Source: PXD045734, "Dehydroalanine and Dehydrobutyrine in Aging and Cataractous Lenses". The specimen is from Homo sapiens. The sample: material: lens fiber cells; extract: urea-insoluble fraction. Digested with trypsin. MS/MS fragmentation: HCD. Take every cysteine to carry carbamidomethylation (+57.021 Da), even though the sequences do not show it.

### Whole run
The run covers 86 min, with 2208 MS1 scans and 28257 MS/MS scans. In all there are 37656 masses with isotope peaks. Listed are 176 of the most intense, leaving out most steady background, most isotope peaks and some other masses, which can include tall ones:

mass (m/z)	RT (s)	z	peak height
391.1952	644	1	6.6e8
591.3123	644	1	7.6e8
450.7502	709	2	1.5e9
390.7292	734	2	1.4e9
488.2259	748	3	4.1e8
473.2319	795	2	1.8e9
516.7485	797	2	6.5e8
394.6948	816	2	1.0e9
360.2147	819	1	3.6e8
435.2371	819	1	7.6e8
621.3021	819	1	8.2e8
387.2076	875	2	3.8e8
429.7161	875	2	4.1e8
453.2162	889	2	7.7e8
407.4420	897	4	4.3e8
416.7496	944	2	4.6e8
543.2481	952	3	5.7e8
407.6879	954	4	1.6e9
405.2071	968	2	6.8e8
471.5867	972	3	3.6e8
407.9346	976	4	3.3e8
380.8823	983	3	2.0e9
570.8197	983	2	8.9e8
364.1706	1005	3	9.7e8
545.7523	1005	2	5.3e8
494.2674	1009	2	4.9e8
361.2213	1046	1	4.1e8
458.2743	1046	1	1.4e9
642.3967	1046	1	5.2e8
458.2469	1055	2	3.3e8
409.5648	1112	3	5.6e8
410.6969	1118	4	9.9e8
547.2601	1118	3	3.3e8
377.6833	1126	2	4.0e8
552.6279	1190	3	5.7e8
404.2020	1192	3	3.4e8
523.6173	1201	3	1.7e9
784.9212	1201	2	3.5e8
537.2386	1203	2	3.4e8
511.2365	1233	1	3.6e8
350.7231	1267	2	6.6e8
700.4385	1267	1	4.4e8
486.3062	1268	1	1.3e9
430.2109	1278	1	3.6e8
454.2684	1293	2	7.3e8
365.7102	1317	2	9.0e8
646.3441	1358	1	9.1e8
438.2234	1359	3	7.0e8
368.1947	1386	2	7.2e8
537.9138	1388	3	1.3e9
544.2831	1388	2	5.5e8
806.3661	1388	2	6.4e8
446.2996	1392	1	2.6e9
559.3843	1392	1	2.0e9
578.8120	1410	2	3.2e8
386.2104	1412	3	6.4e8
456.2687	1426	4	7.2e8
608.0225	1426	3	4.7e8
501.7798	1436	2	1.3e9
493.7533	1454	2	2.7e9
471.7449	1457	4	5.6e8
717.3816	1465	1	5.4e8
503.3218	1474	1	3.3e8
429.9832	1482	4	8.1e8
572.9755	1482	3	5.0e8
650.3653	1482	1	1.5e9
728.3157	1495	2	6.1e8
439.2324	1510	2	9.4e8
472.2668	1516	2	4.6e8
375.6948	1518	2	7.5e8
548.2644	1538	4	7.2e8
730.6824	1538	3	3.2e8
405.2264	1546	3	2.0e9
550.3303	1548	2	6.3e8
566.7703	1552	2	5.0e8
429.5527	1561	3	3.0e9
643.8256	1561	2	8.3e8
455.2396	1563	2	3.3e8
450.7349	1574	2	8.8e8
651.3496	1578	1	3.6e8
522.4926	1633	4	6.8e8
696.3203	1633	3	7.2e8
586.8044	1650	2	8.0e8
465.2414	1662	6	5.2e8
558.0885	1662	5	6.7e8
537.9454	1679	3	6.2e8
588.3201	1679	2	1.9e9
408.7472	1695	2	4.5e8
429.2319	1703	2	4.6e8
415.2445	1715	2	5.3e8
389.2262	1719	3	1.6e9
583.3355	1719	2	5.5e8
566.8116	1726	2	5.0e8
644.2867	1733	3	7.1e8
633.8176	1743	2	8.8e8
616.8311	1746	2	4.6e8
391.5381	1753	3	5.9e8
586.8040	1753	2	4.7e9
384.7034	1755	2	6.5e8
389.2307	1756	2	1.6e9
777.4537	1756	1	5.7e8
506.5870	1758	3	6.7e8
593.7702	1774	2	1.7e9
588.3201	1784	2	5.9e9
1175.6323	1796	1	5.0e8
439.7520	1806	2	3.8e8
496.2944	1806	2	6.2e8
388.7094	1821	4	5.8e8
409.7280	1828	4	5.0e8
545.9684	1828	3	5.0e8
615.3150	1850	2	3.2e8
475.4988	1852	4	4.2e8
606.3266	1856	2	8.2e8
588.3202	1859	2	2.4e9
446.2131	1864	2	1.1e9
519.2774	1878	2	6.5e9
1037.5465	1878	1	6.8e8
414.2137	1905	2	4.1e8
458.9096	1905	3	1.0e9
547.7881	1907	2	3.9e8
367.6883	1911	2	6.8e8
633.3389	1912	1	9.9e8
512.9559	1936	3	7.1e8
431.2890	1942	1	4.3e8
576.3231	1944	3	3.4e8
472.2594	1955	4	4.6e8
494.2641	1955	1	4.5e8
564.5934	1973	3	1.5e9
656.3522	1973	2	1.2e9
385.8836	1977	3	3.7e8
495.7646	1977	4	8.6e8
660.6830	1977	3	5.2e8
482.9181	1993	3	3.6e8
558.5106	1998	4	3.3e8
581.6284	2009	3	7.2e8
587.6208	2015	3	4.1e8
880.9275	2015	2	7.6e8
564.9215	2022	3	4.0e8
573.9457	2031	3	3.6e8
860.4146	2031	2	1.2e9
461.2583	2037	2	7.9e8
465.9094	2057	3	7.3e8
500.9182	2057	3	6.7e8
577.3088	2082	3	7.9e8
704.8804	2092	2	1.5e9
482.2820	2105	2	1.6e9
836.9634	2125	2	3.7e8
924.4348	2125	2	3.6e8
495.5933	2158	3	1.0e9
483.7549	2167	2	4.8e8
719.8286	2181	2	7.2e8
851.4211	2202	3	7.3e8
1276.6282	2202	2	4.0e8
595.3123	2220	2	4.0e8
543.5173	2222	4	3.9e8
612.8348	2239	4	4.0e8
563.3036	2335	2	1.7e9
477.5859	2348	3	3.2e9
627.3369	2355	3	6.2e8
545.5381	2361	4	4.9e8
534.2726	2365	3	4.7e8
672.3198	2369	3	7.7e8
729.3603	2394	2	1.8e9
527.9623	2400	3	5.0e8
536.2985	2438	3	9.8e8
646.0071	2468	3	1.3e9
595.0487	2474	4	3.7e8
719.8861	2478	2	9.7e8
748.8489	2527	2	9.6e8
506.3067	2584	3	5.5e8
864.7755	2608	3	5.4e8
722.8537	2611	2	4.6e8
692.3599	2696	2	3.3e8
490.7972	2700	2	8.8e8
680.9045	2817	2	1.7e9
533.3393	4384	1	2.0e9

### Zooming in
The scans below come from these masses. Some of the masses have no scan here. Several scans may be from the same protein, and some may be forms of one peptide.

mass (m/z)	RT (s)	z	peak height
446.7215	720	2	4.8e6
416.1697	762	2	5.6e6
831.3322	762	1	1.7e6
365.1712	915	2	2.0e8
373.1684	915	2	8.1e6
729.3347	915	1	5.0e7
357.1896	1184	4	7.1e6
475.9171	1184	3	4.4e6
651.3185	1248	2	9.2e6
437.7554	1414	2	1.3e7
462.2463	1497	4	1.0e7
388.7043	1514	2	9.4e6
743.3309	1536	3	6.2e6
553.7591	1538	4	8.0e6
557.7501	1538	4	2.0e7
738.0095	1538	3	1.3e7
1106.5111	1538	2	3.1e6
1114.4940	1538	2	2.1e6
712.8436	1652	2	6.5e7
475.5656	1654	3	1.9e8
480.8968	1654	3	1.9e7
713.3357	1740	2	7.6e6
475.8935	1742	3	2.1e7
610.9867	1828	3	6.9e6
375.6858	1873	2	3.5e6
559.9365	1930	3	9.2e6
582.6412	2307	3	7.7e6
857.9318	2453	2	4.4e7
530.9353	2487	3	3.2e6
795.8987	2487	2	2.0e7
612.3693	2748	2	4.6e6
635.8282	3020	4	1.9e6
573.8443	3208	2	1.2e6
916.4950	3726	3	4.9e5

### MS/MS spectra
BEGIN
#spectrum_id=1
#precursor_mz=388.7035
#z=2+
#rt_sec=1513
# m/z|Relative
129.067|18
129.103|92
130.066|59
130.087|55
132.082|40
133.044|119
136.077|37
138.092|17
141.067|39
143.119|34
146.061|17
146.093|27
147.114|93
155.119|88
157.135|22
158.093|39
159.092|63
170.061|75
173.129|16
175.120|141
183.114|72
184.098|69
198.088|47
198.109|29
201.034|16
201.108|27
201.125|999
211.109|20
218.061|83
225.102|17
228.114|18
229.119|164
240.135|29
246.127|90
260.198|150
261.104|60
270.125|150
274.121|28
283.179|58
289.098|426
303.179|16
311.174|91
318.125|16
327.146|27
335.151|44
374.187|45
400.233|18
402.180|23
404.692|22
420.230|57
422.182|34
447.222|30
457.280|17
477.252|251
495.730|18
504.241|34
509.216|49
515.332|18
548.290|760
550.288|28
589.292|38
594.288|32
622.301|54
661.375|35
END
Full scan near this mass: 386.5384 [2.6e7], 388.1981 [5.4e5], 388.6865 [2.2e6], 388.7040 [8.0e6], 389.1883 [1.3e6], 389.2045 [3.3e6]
Possible sequences:
  DLAGCIK, 0.99
Annotation:
129.07: int(AG)
129.10: y1-H2O+
130.09: y1-NH3+
133.04: immonium C(cam)
147.11: y1+
201.13: a2+
211.11: b2-H2O+
218.06: int(GC)
229.12: b2+
246.13: int(CI-CO)
260.20: y2+
274.12: int(CI)
289.10: int(AGC)
402.18: int(LAGC)
420.23: y3+
477.25: y4+
548.29: y5+
661.38: y6+

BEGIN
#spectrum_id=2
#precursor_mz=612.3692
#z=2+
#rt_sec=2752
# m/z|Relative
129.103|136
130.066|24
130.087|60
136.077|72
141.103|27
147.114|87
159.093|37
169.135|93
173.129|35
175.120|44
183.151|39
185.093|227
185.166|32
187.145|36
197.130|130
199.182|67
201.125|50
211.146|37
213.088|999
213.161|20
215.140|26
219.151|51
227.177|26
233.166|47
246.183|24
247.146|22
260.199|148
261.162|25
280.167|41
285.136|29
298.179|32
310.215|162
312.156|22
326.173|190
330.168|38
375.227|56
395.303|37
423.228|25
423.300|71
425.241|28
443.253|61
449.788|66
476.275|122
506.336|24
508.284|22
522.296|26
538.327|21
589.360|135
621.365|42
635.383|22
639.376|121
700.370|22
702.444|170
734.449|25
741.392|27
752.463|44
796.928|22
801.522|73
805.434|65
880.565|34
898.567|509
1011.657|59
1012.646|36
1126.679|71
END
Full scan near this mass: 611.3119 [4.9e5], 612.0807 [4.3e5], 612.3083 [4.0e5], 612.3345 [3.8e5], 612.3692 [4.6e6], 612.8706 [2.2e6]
Possible sequences:
  PDLPVLLTDLK, 0.99
Annotation:
129.10: y1-H2O+
130.09: y1-NH3+
147.11: y1+
169.14: int(PV-CO)
183.15: int(LP-CO)
185.09: a2+
185.17: int(VL-CO)
187.15: int(LT-CO)
197.13: int(PV)
199.18: int(LL-CO)
211.15: int(LP)
213.09: b2+
213.16: int(VL)
215.14: int(LT)
227.18: int(LL)
260.20: y2+
298.18: a3+
310.22: int(LPV)
312.16: int(LTD-H2O)
326.17: b3+
330.17: int(LTD)
375.23: y3+
423.23: b4+
423.30: int(LPVL)
425.24: int(DLPV)
443.25: int(LLTD)
449.79: y8++
476.28: y4+
522.30: b5+
589.36: y5+
635.38: b6+
639.38: int(PVLLTD)
702.44: y6+
801.52: y7+
880.57: y8-H2O+
898.57: y8+
1011.66: y9+
1126.68: y10+

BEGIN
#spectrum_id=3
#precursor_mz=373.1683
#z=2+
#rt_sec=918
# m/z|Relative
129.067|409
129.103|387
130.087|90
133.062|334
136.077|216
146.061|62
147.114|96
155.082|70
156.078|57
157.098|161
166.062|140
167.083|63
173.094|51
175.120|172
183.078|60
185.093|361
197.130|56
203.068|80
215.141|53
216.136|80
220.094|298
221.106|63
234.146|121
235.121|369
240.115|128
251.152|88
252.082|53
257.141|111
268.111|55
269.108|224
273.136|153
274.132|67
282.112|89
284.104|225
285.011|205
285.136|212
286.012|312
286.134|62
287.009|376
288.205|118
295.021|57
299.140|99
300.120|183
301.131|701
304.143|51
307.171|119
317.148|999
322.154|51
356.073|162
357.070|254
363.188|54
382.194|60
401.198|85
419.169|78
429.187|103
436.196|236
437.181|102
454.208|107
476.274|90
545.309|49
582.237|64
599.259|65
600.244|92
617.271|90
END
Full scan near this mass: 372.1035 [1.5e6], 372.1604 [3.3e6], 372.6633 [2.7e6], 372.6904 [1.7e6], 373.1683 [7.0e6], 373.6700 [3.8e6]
Possible sequences: no reliable match

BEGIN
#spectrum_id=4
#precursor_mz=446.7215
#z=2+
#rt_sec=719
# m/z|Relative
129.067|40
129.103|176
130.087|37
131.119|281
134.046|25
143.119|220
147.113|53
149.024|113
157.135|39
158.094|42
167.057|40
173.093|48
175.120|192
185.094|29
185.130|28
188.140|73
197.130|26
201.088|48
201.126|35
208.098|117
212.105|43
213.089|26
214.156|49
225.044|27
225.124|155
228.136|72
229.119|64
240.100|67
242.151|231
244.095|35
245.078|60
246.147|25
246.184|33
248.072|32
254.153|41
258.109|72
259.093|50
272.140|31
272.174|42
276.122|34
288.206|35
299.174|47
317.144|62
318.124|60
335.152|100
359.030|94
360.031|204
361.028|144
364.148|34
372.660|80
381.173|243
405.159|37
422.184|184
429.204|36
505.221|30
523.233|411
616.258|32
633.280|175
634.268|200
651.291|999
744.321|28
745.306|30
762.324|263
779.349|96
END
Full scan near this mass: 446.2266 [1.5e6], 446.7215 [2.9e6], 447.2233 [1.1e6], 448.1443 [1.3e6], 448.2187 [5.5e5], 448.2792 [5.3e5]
Possible sequences:
  LQQTSCR, 0.99
Annotation:
158.09: y1-NH3+
175.12: y1+
214.16: a2+
225.12: b2-NH3+
242.15: b2+
248.07: int(SC)
317.14: y5-H2O++
318.12: y2-NH3+
335.15: y2+
381.17: y6-H2O++
405.16: y3-NH3+
422.18: y3+
505.22: y4-H2O+
523.23: y4+
633.28: y5-H2O+
634.27: y5-NH3+
651.29: y5+
762.32: y6-NH3+
779.35: y6+

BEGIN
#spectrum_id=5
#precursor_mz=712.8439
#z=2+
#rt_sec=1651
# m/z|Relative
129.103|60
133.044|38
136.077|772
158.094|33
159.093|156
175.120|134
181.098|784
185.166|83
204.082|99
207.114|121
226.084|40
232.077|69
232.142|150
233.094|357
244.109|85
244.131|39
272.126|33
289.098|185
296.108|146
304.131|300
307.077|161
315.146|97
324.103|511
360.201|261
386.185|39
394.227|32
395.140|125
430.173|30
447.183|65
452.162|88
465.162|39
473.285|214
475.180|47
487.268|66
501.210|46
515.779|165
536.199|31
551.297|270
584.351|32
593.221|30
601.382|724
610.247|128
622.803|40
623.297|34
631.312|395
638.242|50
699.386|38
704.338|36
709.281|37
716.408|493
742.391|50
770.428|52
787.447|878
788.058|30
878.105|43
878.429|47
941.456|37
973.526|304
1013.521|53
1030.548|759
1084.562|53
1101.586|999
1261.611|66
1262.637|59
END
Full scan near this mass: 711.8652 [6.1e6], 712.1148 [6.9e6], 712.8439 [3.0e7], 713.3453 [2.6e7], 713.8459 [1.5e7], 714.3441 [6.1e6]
Possible sequences:
  YCAGWADKIQGR, 0.99
Annotation:
133.04: immonium C(cam)
136.08: immonium Y
158.09: y1-NH3+
159.09: immonium W
175.12: y1+
204.08: int(CA-CO)
232.08: int(CA)
232.14: y2+
244.11: int(GW)
244.13: int(DK)
289.10: int(CAG)
296.11: a2+
315.15: int(AGW)
324.10: b2+
360.20: y3+
386.19: int(AGWA)
394.23: y7++
395.14: b3+
430.17: int(GWAD)
452.16: b4+
473.29: y4+
475.18: int(CAGW)
487.27: y8++
515.78: y9++
551.30: y10++
584.35: y5-NH3+
601.38: y5+
610.25: a5+
622.80: y11-NH3++
631.31: y11++
638.24: b5+
699.39: y6-NH3+
704.34: p-NH3++
709.28: b6+
716.41: y6+
787.45: y7+
973.53: y8+
1013.52: y9-NH3+
1030.55: y9+
1084.56: y10-NH3+
1101.59: y10+
1261.61: y11+

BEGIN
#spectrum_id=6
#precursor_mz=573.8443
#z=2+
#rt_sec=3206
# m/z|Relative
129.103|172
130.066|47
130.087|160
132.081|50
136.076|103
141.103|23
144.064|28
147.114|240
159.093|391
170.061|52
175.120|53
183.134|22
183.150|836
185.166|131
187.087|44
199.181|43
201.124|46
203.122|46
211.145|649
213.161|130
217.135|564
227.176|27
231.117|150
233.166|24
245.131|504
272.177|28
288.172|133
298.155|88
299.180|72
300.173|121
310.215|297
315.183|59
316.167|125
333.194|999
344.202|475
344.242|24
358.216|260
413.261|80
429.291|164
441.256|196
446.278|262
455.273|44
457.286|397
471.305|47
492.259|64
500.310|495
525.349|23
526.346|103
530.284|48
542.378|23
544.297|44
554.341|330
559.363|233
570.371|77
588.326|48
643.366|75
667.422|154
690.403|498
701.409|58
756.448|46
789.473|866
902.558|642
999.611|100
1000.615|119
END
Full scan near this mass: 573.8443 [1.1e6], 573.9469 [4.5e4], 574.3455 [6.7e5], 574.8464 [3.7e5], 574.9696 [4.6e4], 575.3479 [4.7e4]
Possible sequences:
  FPLVMLIWK, 0.99
Annotation:
129.10: y1-H2O+
130.09: y1-NH3+
147.11: y1+
159.09: immonium W
183.15: int(PL-CO)
185.17: int(LV-CO)
199.18: int(LI-CO)
203.12: int(VM-CO)
211.15: int(PL)
213.16: int(LV)
217.14: a2+
227.18: int(LI)
231.12: int(VM)
245.13: b2+
272.18: int(IW-CO)
300.17: int(IW)
310.22: int(PLV)
315.18: y2-H2O+
316.17: y2-NH3+
333.19: y2+
344.20: int(LVM)
358.22: b3+
429.29: a4+
441.26: int(PLVM)
446.28: y3+
457.29: b4+
500.31: y8++
544.30: int(MLIW)
554.34: int(PLVML)
559.36: y4+
588.33: b5+
667.42: int(PLVMLI)
690.40: y5+
701.41: b6+
789.47: y6+
902.56: y7+
999.61: y8+
1000.62: y8+ M+1

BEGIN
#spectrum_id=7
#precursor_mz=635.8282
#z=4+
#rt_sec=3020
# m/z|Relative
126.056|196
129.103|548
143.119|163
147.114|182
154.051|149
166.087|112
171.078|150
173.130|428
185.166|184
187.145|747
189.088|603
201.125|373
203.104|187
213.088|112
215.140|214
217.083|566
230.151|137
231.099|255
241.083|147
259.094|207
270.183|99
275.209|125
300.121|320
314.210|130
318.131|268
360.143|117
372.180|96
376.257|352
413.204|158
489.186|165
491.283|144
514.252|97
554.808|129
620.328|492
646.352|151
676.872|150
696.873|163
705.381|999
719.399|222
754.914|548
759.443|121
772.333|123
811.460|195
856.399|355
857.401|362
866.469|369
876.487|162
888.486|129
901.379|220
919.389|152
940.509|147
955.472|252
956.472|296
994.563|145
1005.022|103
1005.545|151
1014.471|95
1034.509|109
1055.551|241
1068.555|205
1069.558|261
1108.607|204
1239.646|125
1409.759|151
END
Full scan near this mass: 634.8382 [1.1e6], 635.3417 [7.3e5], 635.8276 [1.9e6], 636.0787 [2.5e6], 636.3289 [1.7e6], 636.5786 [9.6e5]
Possible sequences:
  SETITEEELVGLMNKFVEDTKK, 0.99
Annotation:
129.10: y1-H2O+
147.11: y1+
187.15: int(TI-CO)
189.09: a2+
203.10: int(ET-CO)
213.09: int(ET-H2O)
215.14: int(TI)
217.08: b2+
230.15: int(TK)
231.10: int(ET)
241.08: int(EE-H2O)
259.09: int(EE)
270.18: int(LVG)
275.21: y2+
300.12: b3-H2O+
318.13: b3+
360.14: int(TEE)
372.18: int(EEL)
376.26: y3+
413.20: b4-H2O+
489.19: int(TEEE)
491.28: y4+
514.25: b5-H2O+
554.81: y9++
620.33: y5+
676.87: y11++
696.87: y12-NH3++
705.38: y12++
719.40: y6+
754.91: y13++
772.33: b7-H2O+
811.46: y14++
866.47: y7+
901.38: b8-H2O+
919.39: b8+
940.51: y16++
994.56: y8+
1005.02: y17++
1014.47: b9-H2O+
1055.55: y18++
1108.61: y9+
1239.65: y10+
1409.76: y12+

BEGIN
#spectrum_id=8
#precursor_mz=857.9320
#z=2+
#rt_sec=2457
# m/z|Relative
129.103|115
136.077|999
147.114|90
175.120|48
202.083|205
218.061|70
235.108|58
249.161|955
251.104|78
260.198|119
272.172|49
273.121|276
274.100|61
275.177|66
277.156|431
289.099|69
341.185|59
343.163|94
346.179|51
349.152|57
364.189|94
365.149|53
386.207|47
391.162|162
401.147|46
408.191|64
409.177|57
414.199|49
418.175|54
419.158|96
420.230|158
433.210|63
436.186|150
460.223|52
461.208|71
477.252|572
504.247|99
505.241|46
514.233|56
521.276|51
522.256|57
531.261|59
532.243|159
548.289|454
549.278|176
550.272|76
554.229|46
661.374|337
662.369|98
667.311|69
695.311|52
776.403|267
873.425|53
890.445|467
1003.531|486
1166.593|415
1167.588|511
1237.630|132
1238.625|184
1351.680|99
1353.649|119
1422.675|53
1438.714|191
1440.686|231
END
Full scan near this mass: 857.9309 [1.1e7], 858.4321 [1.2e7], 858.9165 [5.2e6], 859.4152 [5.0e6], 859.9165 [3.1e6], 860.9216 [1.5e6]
Against scan 1, this peptide measures about 938.46 Da heavier. Recurring here: that scan's y1+, y2+, y3+, y4+, y5+ and y6+.
Possible sequences:
  LYSNAYLNDLAGCIK, 0.99
Annotation:
129.10: y1-H2O+
136.08: immonium Y
147.11: y1+
202.08: int(SN)
218.06: int(GC)
235.11: int(AY)
249.16: a2+
251.10: int(YS)
260.20: y2+
273.12: int(SNA)
277.16: b2+
289.10: int(AGC)
343.16: int(LND)
346.18: b3-H2O+
349.15: int(NAY)
364.19: b3+
365.15: int(YSN)
414.20: int(NDLA)
420.23: y3+
436.19: int(YSNA)
460.22: b4-H2O+
461.21: b4-NH3+
477.25: y4+
531.26: b5-H2O+
532.24: b5-NH3+
548.29: y5+
661.37: y6+
695.31: b6-NH3+
776.40: y7+
873.43: y8-NH3+
890.45: y8+
1003.53: y9+
1166.59: y10+
1167.59: y10+ M+1
1237.63: y11+
1238.63: y11+ M+1
1351.68: y12+
1438.71: y13+

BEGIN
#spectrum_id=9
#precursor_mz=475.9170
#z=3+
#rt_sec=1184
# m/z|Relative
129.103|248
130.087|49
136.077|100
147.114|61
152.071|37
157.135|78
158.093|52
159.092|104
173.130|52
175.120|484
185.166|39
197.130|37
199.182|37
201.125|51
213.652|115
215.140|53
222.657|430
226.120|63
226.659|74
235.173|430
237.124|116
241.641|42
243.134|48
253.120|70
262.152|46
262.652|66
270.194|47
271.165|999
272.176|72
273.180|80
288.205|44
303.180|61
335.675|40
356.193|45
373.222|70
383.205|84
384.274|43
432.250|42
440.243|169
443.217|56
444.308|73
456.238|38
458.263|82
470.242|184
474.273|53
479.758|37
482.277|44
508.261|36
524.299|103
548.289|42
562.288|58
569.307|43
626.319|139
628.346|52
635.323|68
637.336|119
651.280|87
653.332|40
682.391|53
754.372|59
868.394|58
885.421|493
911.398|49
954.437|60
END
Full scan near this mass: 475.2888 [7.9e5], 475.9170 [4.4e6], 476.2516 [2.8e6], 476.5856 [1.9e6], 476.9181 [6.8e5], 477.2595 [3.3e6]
Possible sequences:
  RIRDMQWHQR, 0.99
Annotation:
158.09: y1-NH3+
159.09: immonium W
175.12: y1+
213.65: b3++
262.65: b4-NH3++
270.19: b2+
271.17: b4++
303.18: y2+
440.24: y3+
443.22: y6++
470.24: p-NH3+++
524.30: b4-NH3+
562.29: b8++
626.32: y4+
635.32: y9++
868.39: y6-NH3+
885.42: y6+

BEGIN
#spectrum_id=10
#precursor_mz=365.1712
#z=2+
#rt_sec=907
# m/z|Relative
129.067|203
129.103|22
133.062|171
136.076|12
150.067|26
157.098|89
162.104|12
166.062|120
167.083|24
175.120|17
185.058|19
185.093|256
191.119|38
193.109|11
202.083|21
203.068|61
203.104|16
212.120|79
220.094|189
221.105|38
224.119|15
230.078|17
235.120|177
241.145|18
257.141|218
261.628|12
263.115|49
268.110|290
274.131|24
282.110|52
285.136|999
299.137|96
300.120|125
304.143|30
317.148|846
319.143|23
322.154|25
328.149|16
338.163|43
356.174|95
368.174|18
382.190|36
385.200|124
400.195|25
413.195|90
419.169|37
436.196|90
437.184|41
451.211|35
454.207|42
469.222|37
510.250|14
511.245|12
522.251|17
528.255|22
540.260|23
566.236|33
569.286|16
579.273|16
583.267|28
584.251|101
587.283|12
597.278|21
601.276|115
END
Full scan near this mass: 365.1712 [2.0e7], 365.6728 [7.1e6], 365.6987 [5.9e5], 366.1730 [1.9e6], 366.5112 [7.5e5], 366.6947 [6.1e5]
Possible sequences:
  GAFHPSN, 0.99
Annotation:
129.07: b2+
133.06: y1+
157.10: int(PS-CO)
167.08: int(PS-H2O)
185.09: int(PS)
202.08: y2-H2O+
203.07: y2-NH3+
220.09: y2+
235.12: int(HP)
257.14: int(FH-CO)
285.14: int(FH)
299.14: y3-H2O+
300.12: y3-NH3+
304.14: int(HPS-H2O)
317.15: y3+
322.15: int(HPS)
328.15: y6-NH3++
356.17: int(AFH)
382.19: int(FHP)
385.20: a4+
413.20: b4+
436.20: y4-H2O+
437.18: y4-NH3+
454.21: y4+
469.22: int(FHPS)
510.25: b5+
569.29: a6+
579.27: b6-H2O+
583.27: y5-H2O+
584.25: y5-NH3+
597.28: b6+
601.28: y5+

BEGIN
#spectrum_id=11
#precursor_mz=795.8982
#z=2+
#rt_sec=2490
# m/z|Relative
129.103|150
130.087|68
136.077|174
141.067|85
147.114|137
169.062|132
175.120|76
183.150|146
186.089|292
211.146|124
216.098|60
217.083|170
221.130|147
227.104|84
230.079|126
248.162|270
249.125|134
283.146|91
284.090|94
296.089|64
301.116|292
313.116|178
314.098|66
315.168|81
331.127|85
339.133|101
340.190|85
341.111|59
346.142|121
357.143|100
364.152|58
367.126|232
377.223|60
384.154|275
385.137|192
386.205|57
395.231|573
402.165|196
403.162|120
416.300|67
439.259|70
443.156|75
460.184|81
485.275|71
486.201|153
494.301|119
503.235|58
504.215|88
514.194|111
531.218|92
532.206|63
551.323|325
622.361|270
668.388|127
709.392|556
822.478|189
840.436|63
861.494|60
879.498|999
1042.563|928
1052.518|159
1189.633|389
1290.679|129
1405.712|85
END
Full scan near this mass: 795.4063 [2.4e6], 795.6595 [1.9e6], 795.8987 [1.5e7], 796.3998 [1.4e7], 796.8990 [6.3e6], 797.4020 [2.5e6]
Possible sequences:
  ANN(deam)TFYGLSAGVFTK, 0.98
Annotation:
129.10: y1-H2O+
130.09: y1-NH3+
136.08: immonium Y
147.11: y1+
169.06: b2-NH3+
186.09: b2+
216.10: int(SAG)
217.08: int(N(deam)T)
221.13: int(TF-CO)
230.08: int(NN(deam))
248.16: y2+
249.13: int(TF)
284.09: b3-NH3+
301.12: b3+
313.12: int(NN(deam)T-H2O)
315.17: int(SAGV)
331.13: int(NN(deam)T)
346.14: int(N(deam)TF-H2O)
364.15: int(N(deam)TF)
377.22: y3-H2O+
384.15: b4-H2O+
385.14: b4-NH3+
395.23: y3+
402.17: b4+
494.30: y4+
531.22: b5-H2O+
532.21: b5-NH3+
551.32: y5+
622.36: y6+
709.39: y7+
822.48: y8+
861.49: y9-H2O+
879.50: y9+
1042.56: y10+
1189.63: y11+
1290.68: y12+
1405.71: y13+

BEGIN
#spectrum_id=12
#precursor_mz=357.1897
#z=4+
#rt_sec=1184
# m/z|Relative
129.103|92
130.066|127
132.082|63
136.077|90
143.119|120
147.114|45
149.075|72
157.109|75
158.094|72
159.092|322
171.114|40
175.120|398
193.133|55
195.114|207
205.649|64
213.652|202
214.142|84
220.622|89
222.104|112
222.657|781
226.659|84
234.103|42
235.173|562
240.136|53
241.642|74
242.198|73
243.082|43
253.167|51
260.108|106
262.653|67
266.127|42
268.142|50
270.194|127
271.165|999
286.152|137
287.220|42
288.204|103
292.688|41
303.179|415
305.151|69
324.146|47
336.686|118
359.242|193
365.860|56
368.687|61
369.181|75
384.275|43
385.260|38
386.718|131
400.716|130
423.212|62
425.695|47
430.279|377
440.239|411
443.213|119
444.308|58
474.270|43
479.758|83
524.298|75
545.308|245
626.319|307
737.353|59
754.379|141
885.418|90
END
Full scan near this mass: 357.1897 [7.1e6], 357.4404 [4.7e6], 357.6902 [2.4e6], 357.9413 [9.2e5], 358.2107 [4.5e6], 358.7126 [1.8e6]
The same neutral mass as scan 9, in a different charge state and at about the same time. Shared peaks include that scan's b3++, b4++, y1+, y2+, y3+, y4+, y6+ and y6++.
Possible sequences:
  RIRDMQWHQR, 0.99
Annotation:
157.11: y1-H2O+
158.09: y1-NH3+
159.09: immonium W
175.12: y1+
213.65: b3++
220.62: y3++
242.20: a2+
253.17: b2-NH3+
260.11: int(MQ)
262.65: b4-NH3++
266.13: int(HQ)
270.19: b2+
271.17: b4++
286.15: y2-NH3+
303.18: y2+
305.15: y4-NH3++
324.15: int(WH)
336.69: b5++
369.18: y5-NH3++
400.72: b6++
423.21: y3-NH3+
440.24: y3+
443.21: y6++
524.30: b4-NH3+
626.32: y4+
737.35: y5-NH3+
754.38: y5+
885.42: y6+

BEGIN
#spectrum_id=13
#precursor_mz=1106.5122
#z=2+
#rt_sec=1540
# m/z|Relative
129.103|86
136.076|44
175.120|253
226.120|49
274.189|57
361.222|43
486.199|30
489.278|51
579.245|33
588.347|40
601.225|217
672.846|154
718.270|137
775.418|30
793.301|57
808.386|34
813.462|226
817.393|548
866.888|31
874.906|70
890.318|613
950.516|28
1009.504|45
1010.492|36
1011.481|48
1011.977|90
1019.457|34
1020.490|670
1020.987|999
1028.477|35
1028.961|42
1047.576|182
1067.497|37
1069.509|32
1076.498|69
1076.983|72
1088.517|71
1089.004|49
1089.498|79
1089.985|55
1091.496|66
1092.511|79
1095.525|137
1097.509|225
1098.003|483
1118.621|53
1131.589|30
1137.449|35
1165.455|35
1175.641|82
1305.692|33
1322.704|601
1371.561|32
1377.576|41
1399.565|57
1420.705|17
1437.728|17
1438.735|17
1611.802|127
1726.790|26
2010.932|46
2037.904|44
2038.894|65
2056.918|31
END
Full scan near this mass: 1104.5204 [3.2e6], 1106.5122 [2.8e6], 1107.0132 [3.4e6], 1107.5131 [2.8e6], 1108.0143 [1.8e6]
Possible sequences:
  GDYKDSSDFGAPHPQVQSVR, carrying a sodium ion in place of a proton (+21.982 Da) at an undetermined site, 0.90
Annotation:
136.08: immonium Y
175.12: y1+
226.12: int(PQ)
274.19: y2+
361.22: y3+
486.20: b4+
489.28: y4+
588.35: y5+
601.23: b5+
813.46: y7+
890.32: b8+
950.52: y8+
1009.50: y18++
1019.46: b19++
1047.58: y9+
1097.51: p-H2O++
1098.00: p-NH3++
1118.62: y10+
1137.45: a11+
1165.46: b11+
1175.64: y11+
1305.69: y12-NH3+
1322.70: y12+
1371.56: a13+
1399.57: b13+
1420.71: y13-NH3+
1437.73: y13+
1438.74: y13+ M+1
1611.80: y15+
2037.90: b19+
2038.89: b19+ M+1

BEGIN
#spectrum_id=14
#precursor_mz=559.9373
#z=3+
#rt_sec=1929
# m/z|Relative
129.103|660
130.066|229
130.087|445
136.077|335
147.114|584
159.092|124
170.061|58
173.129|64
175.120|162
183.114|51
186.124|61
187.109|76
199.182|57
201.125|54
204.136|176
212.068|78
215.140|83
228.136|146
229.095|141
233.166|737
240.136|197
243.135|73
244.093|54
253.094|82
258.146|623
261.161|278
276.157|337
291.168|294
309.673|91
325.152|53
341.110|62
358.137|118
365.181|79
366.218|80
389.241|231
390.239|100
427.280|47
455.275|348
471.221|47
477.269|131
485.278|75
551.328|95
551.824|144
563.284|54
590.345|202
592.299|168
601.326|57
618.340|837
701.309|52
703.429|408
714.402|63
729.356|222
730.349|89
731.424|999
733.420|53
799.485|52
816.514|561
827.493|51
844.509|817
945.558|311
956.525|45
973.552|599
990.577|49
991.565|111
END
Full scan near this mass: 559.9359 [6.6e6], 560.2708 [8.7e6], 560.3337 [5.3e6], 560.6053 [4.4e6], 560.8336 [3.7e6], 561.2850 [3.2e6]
Possible sequences:
  IFINNEW(diox)HDSVSGK, 0.85
Annotation:
129.10: y1-H2O+
130.09: y1-NH3+
147.11: y1+
159.09: immonium W
186.12: y2-H2O+
187.11: y2-NH3+
204.14: y2+
233.17: a2+
261.16: b2+
291.17: y3+
358.14: int(NNE)
365.18: y7++
390.24: y4+
471.22: int(INNE)
477.27: y5+
592.30: y6+
729.36: y7+

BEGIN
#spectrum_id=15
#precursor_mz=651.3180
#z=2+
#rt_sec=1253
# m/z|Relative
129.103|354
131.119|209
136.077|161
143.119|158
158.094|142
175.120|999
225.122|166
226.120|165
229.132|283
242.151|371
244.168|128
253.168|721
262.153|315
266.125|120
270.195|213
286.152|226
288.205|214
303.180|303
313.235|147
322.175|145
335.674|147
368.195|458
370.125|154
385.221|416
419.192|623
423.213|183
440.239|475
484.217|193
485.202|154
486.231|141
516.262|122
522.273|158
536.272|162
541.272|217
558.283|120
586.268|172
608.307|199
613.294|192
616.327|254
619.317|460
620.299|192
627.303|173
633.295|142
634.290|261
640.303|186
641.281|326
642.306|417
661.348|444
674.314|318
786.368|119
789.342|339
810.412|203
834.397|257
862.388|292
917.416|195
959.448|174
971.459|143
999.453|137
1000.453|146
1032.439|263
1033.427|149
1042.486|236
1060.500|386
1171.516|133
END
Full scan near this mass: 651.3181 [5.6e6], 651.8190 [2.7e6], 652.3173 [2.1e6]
Compared with scan 9, the neutral mass is about 124.11 Da lighter. The peaks in common include scan 9's y1+, y2+ and y3+.
Possible sequences:
  IRDMQW(diox)HQR, 0.90
Annotation:
158.09: y1-NH3+
175.12: y1+
253.17: b2-NH3+
266.13: int(HQ)
270.20: b2+
286.15: y2-NH3+
303.18: y2+
368.20: b3-NH3+
385.22: b3+
423.21: y3-NH3+
440.24: y3+
516.26: b4+
627.30: b5-NH3+
640.30: y4-H2O+
641.28: y4-NH3+
642.31: p-H2O++
786.37: y5+
834.40: a6+
862.39: b6+
917.42: y6+
971.46: a7+
999.45: b7+
1000.45: b7+ M+1
1032.44: y7+
1171.52: y8-NH3+

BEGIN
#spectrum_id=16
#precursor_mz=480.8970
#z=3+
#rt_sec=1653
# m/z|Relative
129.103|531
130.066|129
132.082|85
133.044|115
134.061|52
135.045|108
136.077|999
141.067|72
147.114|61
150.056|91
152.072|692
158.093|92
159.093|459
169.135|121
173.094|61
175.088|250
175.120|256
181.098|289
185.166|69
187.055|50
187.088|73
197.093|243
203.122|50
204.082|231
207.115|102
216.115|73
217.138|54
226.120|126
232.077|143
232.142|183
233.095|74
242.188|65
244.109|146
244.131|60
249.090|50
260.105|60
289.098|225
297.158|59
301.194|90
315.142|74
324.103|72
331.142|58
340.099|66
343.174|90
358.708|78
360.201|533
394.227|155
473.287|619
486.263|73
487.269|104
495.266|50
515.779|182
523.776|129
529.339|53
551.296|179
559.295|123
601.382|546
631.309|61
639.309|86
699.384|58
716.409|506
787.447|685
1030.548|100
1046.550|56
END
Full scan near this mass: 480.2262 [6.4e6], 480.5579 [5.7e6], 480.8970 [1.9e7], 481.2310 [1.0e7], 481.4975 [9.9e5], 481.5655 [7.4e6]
Relative to scan 5, the neutral mass is about 16.00 Da heavier. The peaks in common include that scan's y1+, y2+, y3+, y4+, y5+, y6+, y7+ and y7++. Shifted by that mass, divided by the ion's charge: scan 5's y8++ to 495.27, y9+ to 1046.55, y9++ to 523.78, y10++ to 559.30, y11++ to 639.31.
Possible sequences:
  YCAGW(ox)ADKIQGR, 0.70
Annotation:
133.04: immonium C(cam)
136.08: immonium Y
158.09: y1-NH3+
159.09: immonium W
175.12: y1+
204.08: int(CA-CO)
232.08: int(CA)
232.14: y2+
242.19: int(KI)
244.13: int(DK)
260.11: int(GW(ox))
289.10: int(CAG)
301.19: y5++
324.10: b2+
331.14: int(AGW(ox))
343.17: y3-NH3+
358.71: y6++
360.20: y3+
394.23: y7++
473.29: y4+
486.26: y8-H2O++
495.27: y8++
523.78: y9++
559.30: y10++
601.38: y5+
639.31: y11++
699.38: y6-NH3+
716.41: y6+
787.45: y7+
1046.55: y9+

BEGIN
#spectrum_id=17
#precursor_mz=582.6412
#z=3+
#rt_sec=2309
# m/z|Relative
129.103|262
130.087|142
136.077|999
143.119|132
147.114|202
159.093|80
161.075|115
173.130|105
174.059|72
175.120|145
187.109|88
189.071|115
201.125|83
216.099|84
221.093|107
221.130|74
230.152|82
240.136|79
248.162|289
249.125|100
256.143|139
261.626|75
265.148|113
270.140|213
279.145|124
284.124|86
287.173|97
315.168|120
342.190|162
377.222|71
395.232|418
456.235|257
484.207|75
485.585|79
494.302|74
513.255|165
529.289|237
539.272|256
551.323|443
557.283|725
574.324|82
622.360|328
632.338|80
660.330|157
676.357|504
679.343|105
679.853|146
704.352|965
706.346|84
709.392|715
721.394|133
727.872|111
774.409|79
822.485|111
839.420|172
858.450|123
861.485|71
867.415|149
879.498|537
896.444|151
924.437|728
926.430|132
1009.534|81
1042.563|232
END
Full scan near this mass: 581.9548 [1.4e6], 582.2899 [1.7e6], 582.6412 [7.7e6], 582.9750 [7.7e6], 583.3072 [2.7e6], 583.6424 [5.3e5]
Against scan 11, the neutral mass is about 155.12 Da heavier. Shared peaks include scan 11's y3+, y4+, y5+, y6+, y7+, y8+, y9+ and y10+. Shifted by that mass: that scan's b3+ to 456.24 (b4+ here), b4+ to 557.28 (b5+ here).
Possible sequences:
  RANNTFYGLSAGVFTK, 0.99
Annotation:
129.10: y1-H2O+
130.09: y1-NH3+
136.08: immonium Y
147.11: y1+
173.13: int(LS-CO)
201.13: int(LS)
216.10: int(NT)
221.09: int(YG)
221.13: int(TF-CO)
230.15: y2-H2O+
248.16: y2+
249.13: int(TF)
270.14: b5-H2O++
279.15: b5++
315.17: int(SAGV)
342.19: b3+
377.22: y3-H2O+
395.23: y3+
456.24: b4+
494.30: y4+
529.29: a5+
539.27: b5-H2O+
551.32: y5+
557.28: b5+
622.36: y6+
676.36: a6+
704.35: b6+
709.39: y7+
822.49: y8+
839.42: a7+
861.49: y9-H2O+
867.42: b7+
879.50: y9+
896.44: a8+
924.44: b8+
1042.56: y10+

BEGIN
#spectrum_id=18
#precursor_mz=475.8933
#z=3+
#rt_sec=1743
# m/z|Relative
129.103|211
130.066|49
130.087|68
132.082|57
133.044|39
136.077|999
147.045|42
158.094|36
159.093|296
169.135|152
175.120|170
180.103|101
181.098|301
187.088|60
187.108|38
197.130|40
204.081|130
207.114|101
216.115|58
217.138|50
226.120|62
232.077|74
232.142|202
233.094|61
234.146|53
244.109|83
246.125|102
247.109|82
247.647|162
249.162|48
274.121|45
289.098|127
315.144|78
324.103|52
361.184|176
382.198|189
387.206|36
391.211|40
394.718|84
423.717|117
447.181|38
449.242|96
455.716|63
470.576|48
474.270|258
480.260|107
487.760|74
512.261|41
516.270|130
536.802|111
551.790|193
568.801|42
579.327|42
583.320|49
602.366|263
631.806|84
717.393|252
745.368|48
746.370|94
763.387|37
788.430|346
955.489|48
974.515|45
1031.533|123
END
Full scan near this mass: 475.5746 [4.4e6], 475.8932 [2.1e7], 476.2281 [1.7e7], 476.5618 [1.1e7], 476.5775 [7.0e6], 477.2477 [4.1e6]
Compared with scan 5, this peptide measures about 0.98 Da heavier. Recurring here: that scan's b2+, y1+ and y2+. Moved by the same mass: scan 5's y3+ to 361.18, y4+ to 474.27, y5+ to 602.37, y6+ to 717.39, y7+ to 788.43.
Possible sequences:
  YCAGWADKIQ(deam)GR, 0.99
Annotation:
133.04: immonium C(cam)
136.08: immonium Y
158.09: y1-NH3+
159.09: immonium W
175.12: y1+
181.10: y3++
204.08: int(CA-CO)
216.12: int(GW-CO)
232.08: int(CA)
232.14: y2+
244.11: int(GW)
289.10: int(CAG)
315.14: int(AGW)
324.10: b2+
361.18: y3+
394.72: y7++
474.27: y4+
487.76: y8++
516.27: y9++
551.79: y10++
602.37: y5+
631.81: y11++
717.39: y6+
788.43: y7+
974.52: y8+
1031.53: y9+

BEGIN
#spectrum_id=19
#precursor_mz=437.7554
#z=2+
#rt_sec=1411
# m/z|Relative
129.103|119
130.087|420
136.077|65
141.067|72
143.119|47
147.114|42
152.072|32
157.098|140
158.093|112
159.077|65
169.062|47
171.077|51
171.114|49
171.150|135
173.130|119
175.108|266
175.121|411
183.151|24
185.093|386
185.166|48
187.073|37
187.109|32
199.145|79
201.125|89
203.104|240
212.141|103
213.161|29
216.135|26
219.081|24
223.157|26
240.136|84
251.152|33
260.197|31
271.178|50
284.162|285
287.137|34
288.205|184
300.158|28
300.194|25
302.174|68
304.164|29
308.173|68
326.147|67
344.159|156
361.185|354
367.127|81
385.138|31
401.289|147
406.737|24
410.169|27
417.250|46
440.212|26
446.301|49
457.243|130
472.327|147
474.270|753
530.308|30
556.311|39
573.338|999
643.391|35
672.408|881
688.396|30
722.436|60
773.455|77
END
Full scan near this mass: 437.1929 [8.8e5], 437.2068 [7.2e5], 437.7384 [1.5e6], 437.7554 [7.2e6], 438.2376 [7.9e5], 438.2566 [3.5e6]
Possible sequences: no peptide assigned

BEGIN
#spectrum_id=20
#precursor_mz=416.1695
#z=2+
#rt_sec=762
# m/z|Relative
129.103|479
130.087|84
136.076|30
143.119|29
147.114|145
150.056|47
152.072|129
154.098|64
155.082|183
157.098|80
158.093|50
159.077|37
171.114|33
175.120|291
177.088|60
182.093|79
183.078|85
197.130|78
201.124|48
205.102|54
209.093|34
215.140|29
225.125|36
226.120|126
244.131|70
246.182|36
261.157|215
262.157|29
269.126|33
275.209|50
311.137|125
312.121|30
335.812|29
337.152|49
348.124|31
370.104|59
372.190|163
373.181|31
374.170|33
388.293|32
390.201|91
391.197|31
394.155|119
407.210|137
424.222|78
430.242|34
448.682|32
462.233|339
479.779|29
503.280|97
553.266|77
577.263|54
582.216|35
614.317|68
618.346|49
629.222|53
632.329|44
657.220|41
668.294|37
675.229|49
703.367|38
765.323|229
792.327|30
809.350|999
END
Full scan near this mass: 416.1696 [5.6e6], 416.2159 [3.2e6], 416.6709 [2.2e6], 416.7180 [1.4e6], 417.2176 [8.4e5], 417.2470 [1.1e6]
Possible sequences:
  TMDASER with a sodium ion in place of a proton (+21.982 Da); the site is not settled, 0.85
Annotation:
158.09: y1-NH3+
175.12: y1+
205.10: a2+
370.10: b3+
374.17: y3-NH3+
391.20: y3+
462.23: y4+
582.22: y5-NH3+
629.22: a6+
657.22: b6+

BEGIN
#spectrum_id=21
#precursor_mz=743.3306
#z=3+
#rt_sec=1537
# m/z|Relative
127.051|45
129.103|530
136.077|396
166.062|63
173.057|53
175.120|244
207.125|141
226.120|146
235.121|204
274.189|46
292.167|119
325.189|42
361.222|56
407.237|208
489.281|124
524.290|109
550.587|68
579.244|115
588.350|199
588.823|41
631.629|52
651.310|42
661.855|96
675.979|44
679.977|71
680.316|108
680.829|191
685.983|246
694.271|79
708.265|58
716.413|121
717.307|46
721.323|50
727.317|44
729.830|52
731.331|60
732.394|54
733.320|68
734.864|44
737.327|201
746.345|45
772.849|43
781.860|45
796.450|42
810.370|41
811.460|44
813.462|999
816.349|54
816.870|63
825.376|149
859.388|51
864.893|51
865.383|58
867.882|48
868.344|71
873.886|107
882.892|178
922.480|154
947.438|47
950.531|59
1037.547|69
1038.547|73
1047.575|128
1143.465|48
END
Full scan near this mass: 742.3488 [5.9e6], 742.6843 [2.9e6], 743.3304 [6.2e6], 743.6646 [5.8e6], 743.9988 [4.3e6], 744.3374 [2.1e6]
Against scan 13, the neutral mass is about 15.96 Da heavier. Shared peaks include scan 13's y1+, y2+, y3+, y4+, y5+, y7+, y8+ and y9+.
Possible sequences:
  GDYKDSSDFGAPHPQVQSVR with a calcium ion in place of two protons (+37.947 Da); the site is not settled, 0.90
Annotation:
136.08: immonium Y
173.06: b2+
175.12: y1+
207.13: int(PH-CO)
226.12: int(PQ)
235.12: int(PH)
274.19: y2+
292.17: int(YK)
325.19: int(PQV)
361.22: y3+
407.24: y7++
489.28: y4+
524.29: y9++
579.24: b5+
588.35: y5+
631.63: y17+++
661.86: y12++
685.98: y18+++
708.27: b13++
716.41: y6+
729.83: y13-NH3++
737.33: p-H2O+++
772.85: y14-H2O++
781.86: y14++
813.46: y7+
816.87: y15-NH3++
825.38: y15++
873.89: y16-H2O++
882.89: y16++
950.53: y8+
1047.58: y9+

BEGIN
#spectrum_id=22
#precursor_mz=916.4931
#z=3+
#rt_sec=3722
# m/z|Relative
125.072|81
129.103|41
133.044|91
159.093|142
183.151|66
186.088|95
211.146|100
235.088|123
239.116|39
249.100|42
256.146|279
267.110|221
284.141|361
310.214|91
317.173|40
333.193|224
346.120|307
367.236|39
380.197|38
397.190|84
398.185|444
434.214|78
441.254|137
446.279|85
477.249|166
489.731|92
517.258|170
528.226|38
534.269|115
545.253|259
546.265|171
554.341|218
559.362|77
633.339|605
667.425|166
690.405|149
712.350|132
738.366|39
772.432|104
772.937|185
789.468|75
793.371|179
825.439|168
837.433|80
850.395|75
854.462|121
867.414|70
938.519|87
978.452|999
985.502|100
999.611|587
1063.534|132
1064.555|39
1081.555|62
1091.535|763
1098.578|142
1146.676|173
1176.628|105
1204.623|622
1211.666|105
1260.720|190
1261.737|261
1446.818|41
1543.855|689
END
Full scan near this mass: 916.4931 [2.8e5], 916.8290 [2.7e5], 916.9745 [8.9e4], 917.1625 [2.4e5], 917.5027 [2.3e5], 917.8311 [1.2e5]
Compared with scan 6, this peptide measures about 1600.78 Da heavier. Shared peaks include that scan's y2+, y3+, y4+, y5+, y6+ and y8+.
Possible sequences:
  HEPIGVCGQIIPWNFPLVMLIWK, 0.99
Annotation:
129.10: y1-H2O+
133.04: immonium C(cam)
159.09: immonium W
183.15: int(PI-CO)
186.09: int(GQ)
211.15: int(PI)
239.12: a2+
249.10: b2-H2O+
256.15: int(PW-CO)
267.11: b2+
284.14: int(PW)
310.21: int(PLV)
317.17: b6++
333.19: y2+
346.12: int(CGQ)
367.24: int(PIGV)
397.19: b7++
398.19: int(PWN)
441.25: int(PLVM)
446.28: y3+
477.25: b4+
489.73: b9++
534.27: b5+
545.25: int(PWNF)
546.27: b10++
554.34: int(PLVML)
559.36: y4+
633.34: b6+
667.43: int(PLVMLI)
690.41: y5+
772.43: y12++
772.94: y12++ M+1
789.47: y6+
793.37: b7+
850.40: b8+
978.45: b9+
999.61: y8+
1063.53: a10+
1091.54: b10+
1146.68: y9+
1176.63: a11+
1204.62: b11+
1260.72: y10+
1446.82: y11+
1543.86: y12+

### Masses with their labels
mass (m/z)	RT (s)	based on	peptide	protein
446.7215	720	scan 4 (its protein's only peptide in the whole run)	LQQTSCR	RARRES2 (rests on one peptide)
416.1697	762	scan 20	TMDASER, carrying a sodium ion in place of a proton (+21.982 Da) at an undetermined site	ALDH1A1
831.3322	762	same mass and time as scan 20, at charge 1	TMDASER plus a sodium ion in place of a proton (+21.982 Da), site not determined	ALDH1A1
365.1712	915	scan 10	GAFHPSN	CRYBB2
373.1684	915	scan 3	unlabelled	-
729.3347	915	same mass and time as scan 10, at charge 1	GAFHPSN	CRYBB2
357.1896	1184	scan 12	RIRDMQWHQR	CRYBB2
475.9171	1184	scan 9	RIRDMQWHQR	CRYBB2
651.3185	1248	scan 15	IRDMQW(diox)HQR	CRYBB2
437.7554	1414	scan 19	unlabelled	-
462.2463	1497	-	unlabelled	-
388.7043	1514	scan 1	DLAGCIK	ALDH1A1
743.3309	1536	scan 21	GDYKDSSDFGAPHPQVQSVR plus a calcium ion in place of two protons (+37.947 Da), site not determined	CRYBB2
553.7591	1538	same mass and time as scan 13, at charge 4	GDYKDSSDFGAPHPQVQSVR with a sodium ion in place of a proton (+21.982 Da) (unlocalised)	CRYBB2
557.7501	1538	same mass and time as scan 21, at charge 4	GDYKDSSDFGAPHPQVQSVR with a calcium ion in place of two protons (+37.947 Da); the site is not settled	CRYBB2
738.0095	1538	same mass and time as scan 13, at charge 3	GDYKDSSDFGAPHPQVQSVR + a sodium ion in place of a proton (+21.982 Da) (site open)	CRYBB2
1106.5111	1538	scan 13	GDYKDSSDFGAPHPQVQSVR plus a sodium ion in place of a proton (+21.982 Da), site not determined	CRYBB2
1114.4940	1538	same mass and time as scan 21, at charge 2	GDYKDSSDFGAPHPQVQSVR, carrying a calcium ion in place of two protons (+37.947 Da) at an undetermined site	CRYBB2
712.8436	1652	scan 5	YCAGWADKIQGR	ALDH1A1
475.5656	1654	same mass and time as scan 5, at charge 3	YCAGWADKIQGR	ALDH1A1
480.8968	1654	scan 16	YCAGW(ox)ADKIQGR (uncertain)	ALDH1A1, if the peptide is right
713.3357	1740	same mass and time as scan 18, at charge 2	YCAGWADKIQ(deam)GR	ALDH1A1
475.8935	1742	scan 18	YCAGWADKIQ(deam)GR	ALDH1A1
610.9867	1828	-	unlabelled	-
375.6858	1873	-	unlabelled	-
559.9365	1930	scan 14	IFINNEW(diox)HDSVSGK	ALDH1A1
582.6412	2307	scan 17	RANNTFYGLSAGVFTK	ALDH1A1
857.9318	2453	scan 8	LYSNAYLNDLAGCIK	ALDH1A1
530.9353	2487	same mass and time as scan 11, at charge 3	ANN(deam)TFYGLSAGVFTK	ALDH1A1
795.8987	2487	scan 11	ANN(deam)TFYGLSAGVFTK	ALDH1A1
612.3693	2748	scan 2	PDLPVLLTDLK	ALDH1A1
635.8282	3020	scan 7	SETITEEELVGLMNKFVEDTKK	CBR1
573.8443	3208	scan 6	FPLVMLIWK	ALDH1A1
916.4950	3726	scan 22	HEPIGVCGQIIPWNFPLVMLIWK	ALDH1A1

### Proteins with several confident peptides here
- Scans 1, 2, 5, 6, 8, 11, 14, 17, 18, 20 and 22: 10 peptides of Aldehyde dehydrogenase 1A1 (ALDH1A1, P00352). These scans cover residues 7-17, 23-36, 79-85, 114-128, 132-143, 157-179 and 420-435 of its 501 residues. Scan 16 may belong here too.
- Scans 9, 10, 12, 13, 15 and 21: 4 peptides of Beta-crystallin B2 (CRYBB2, P43320). These scans cover residues 169-205 of its 205 residues.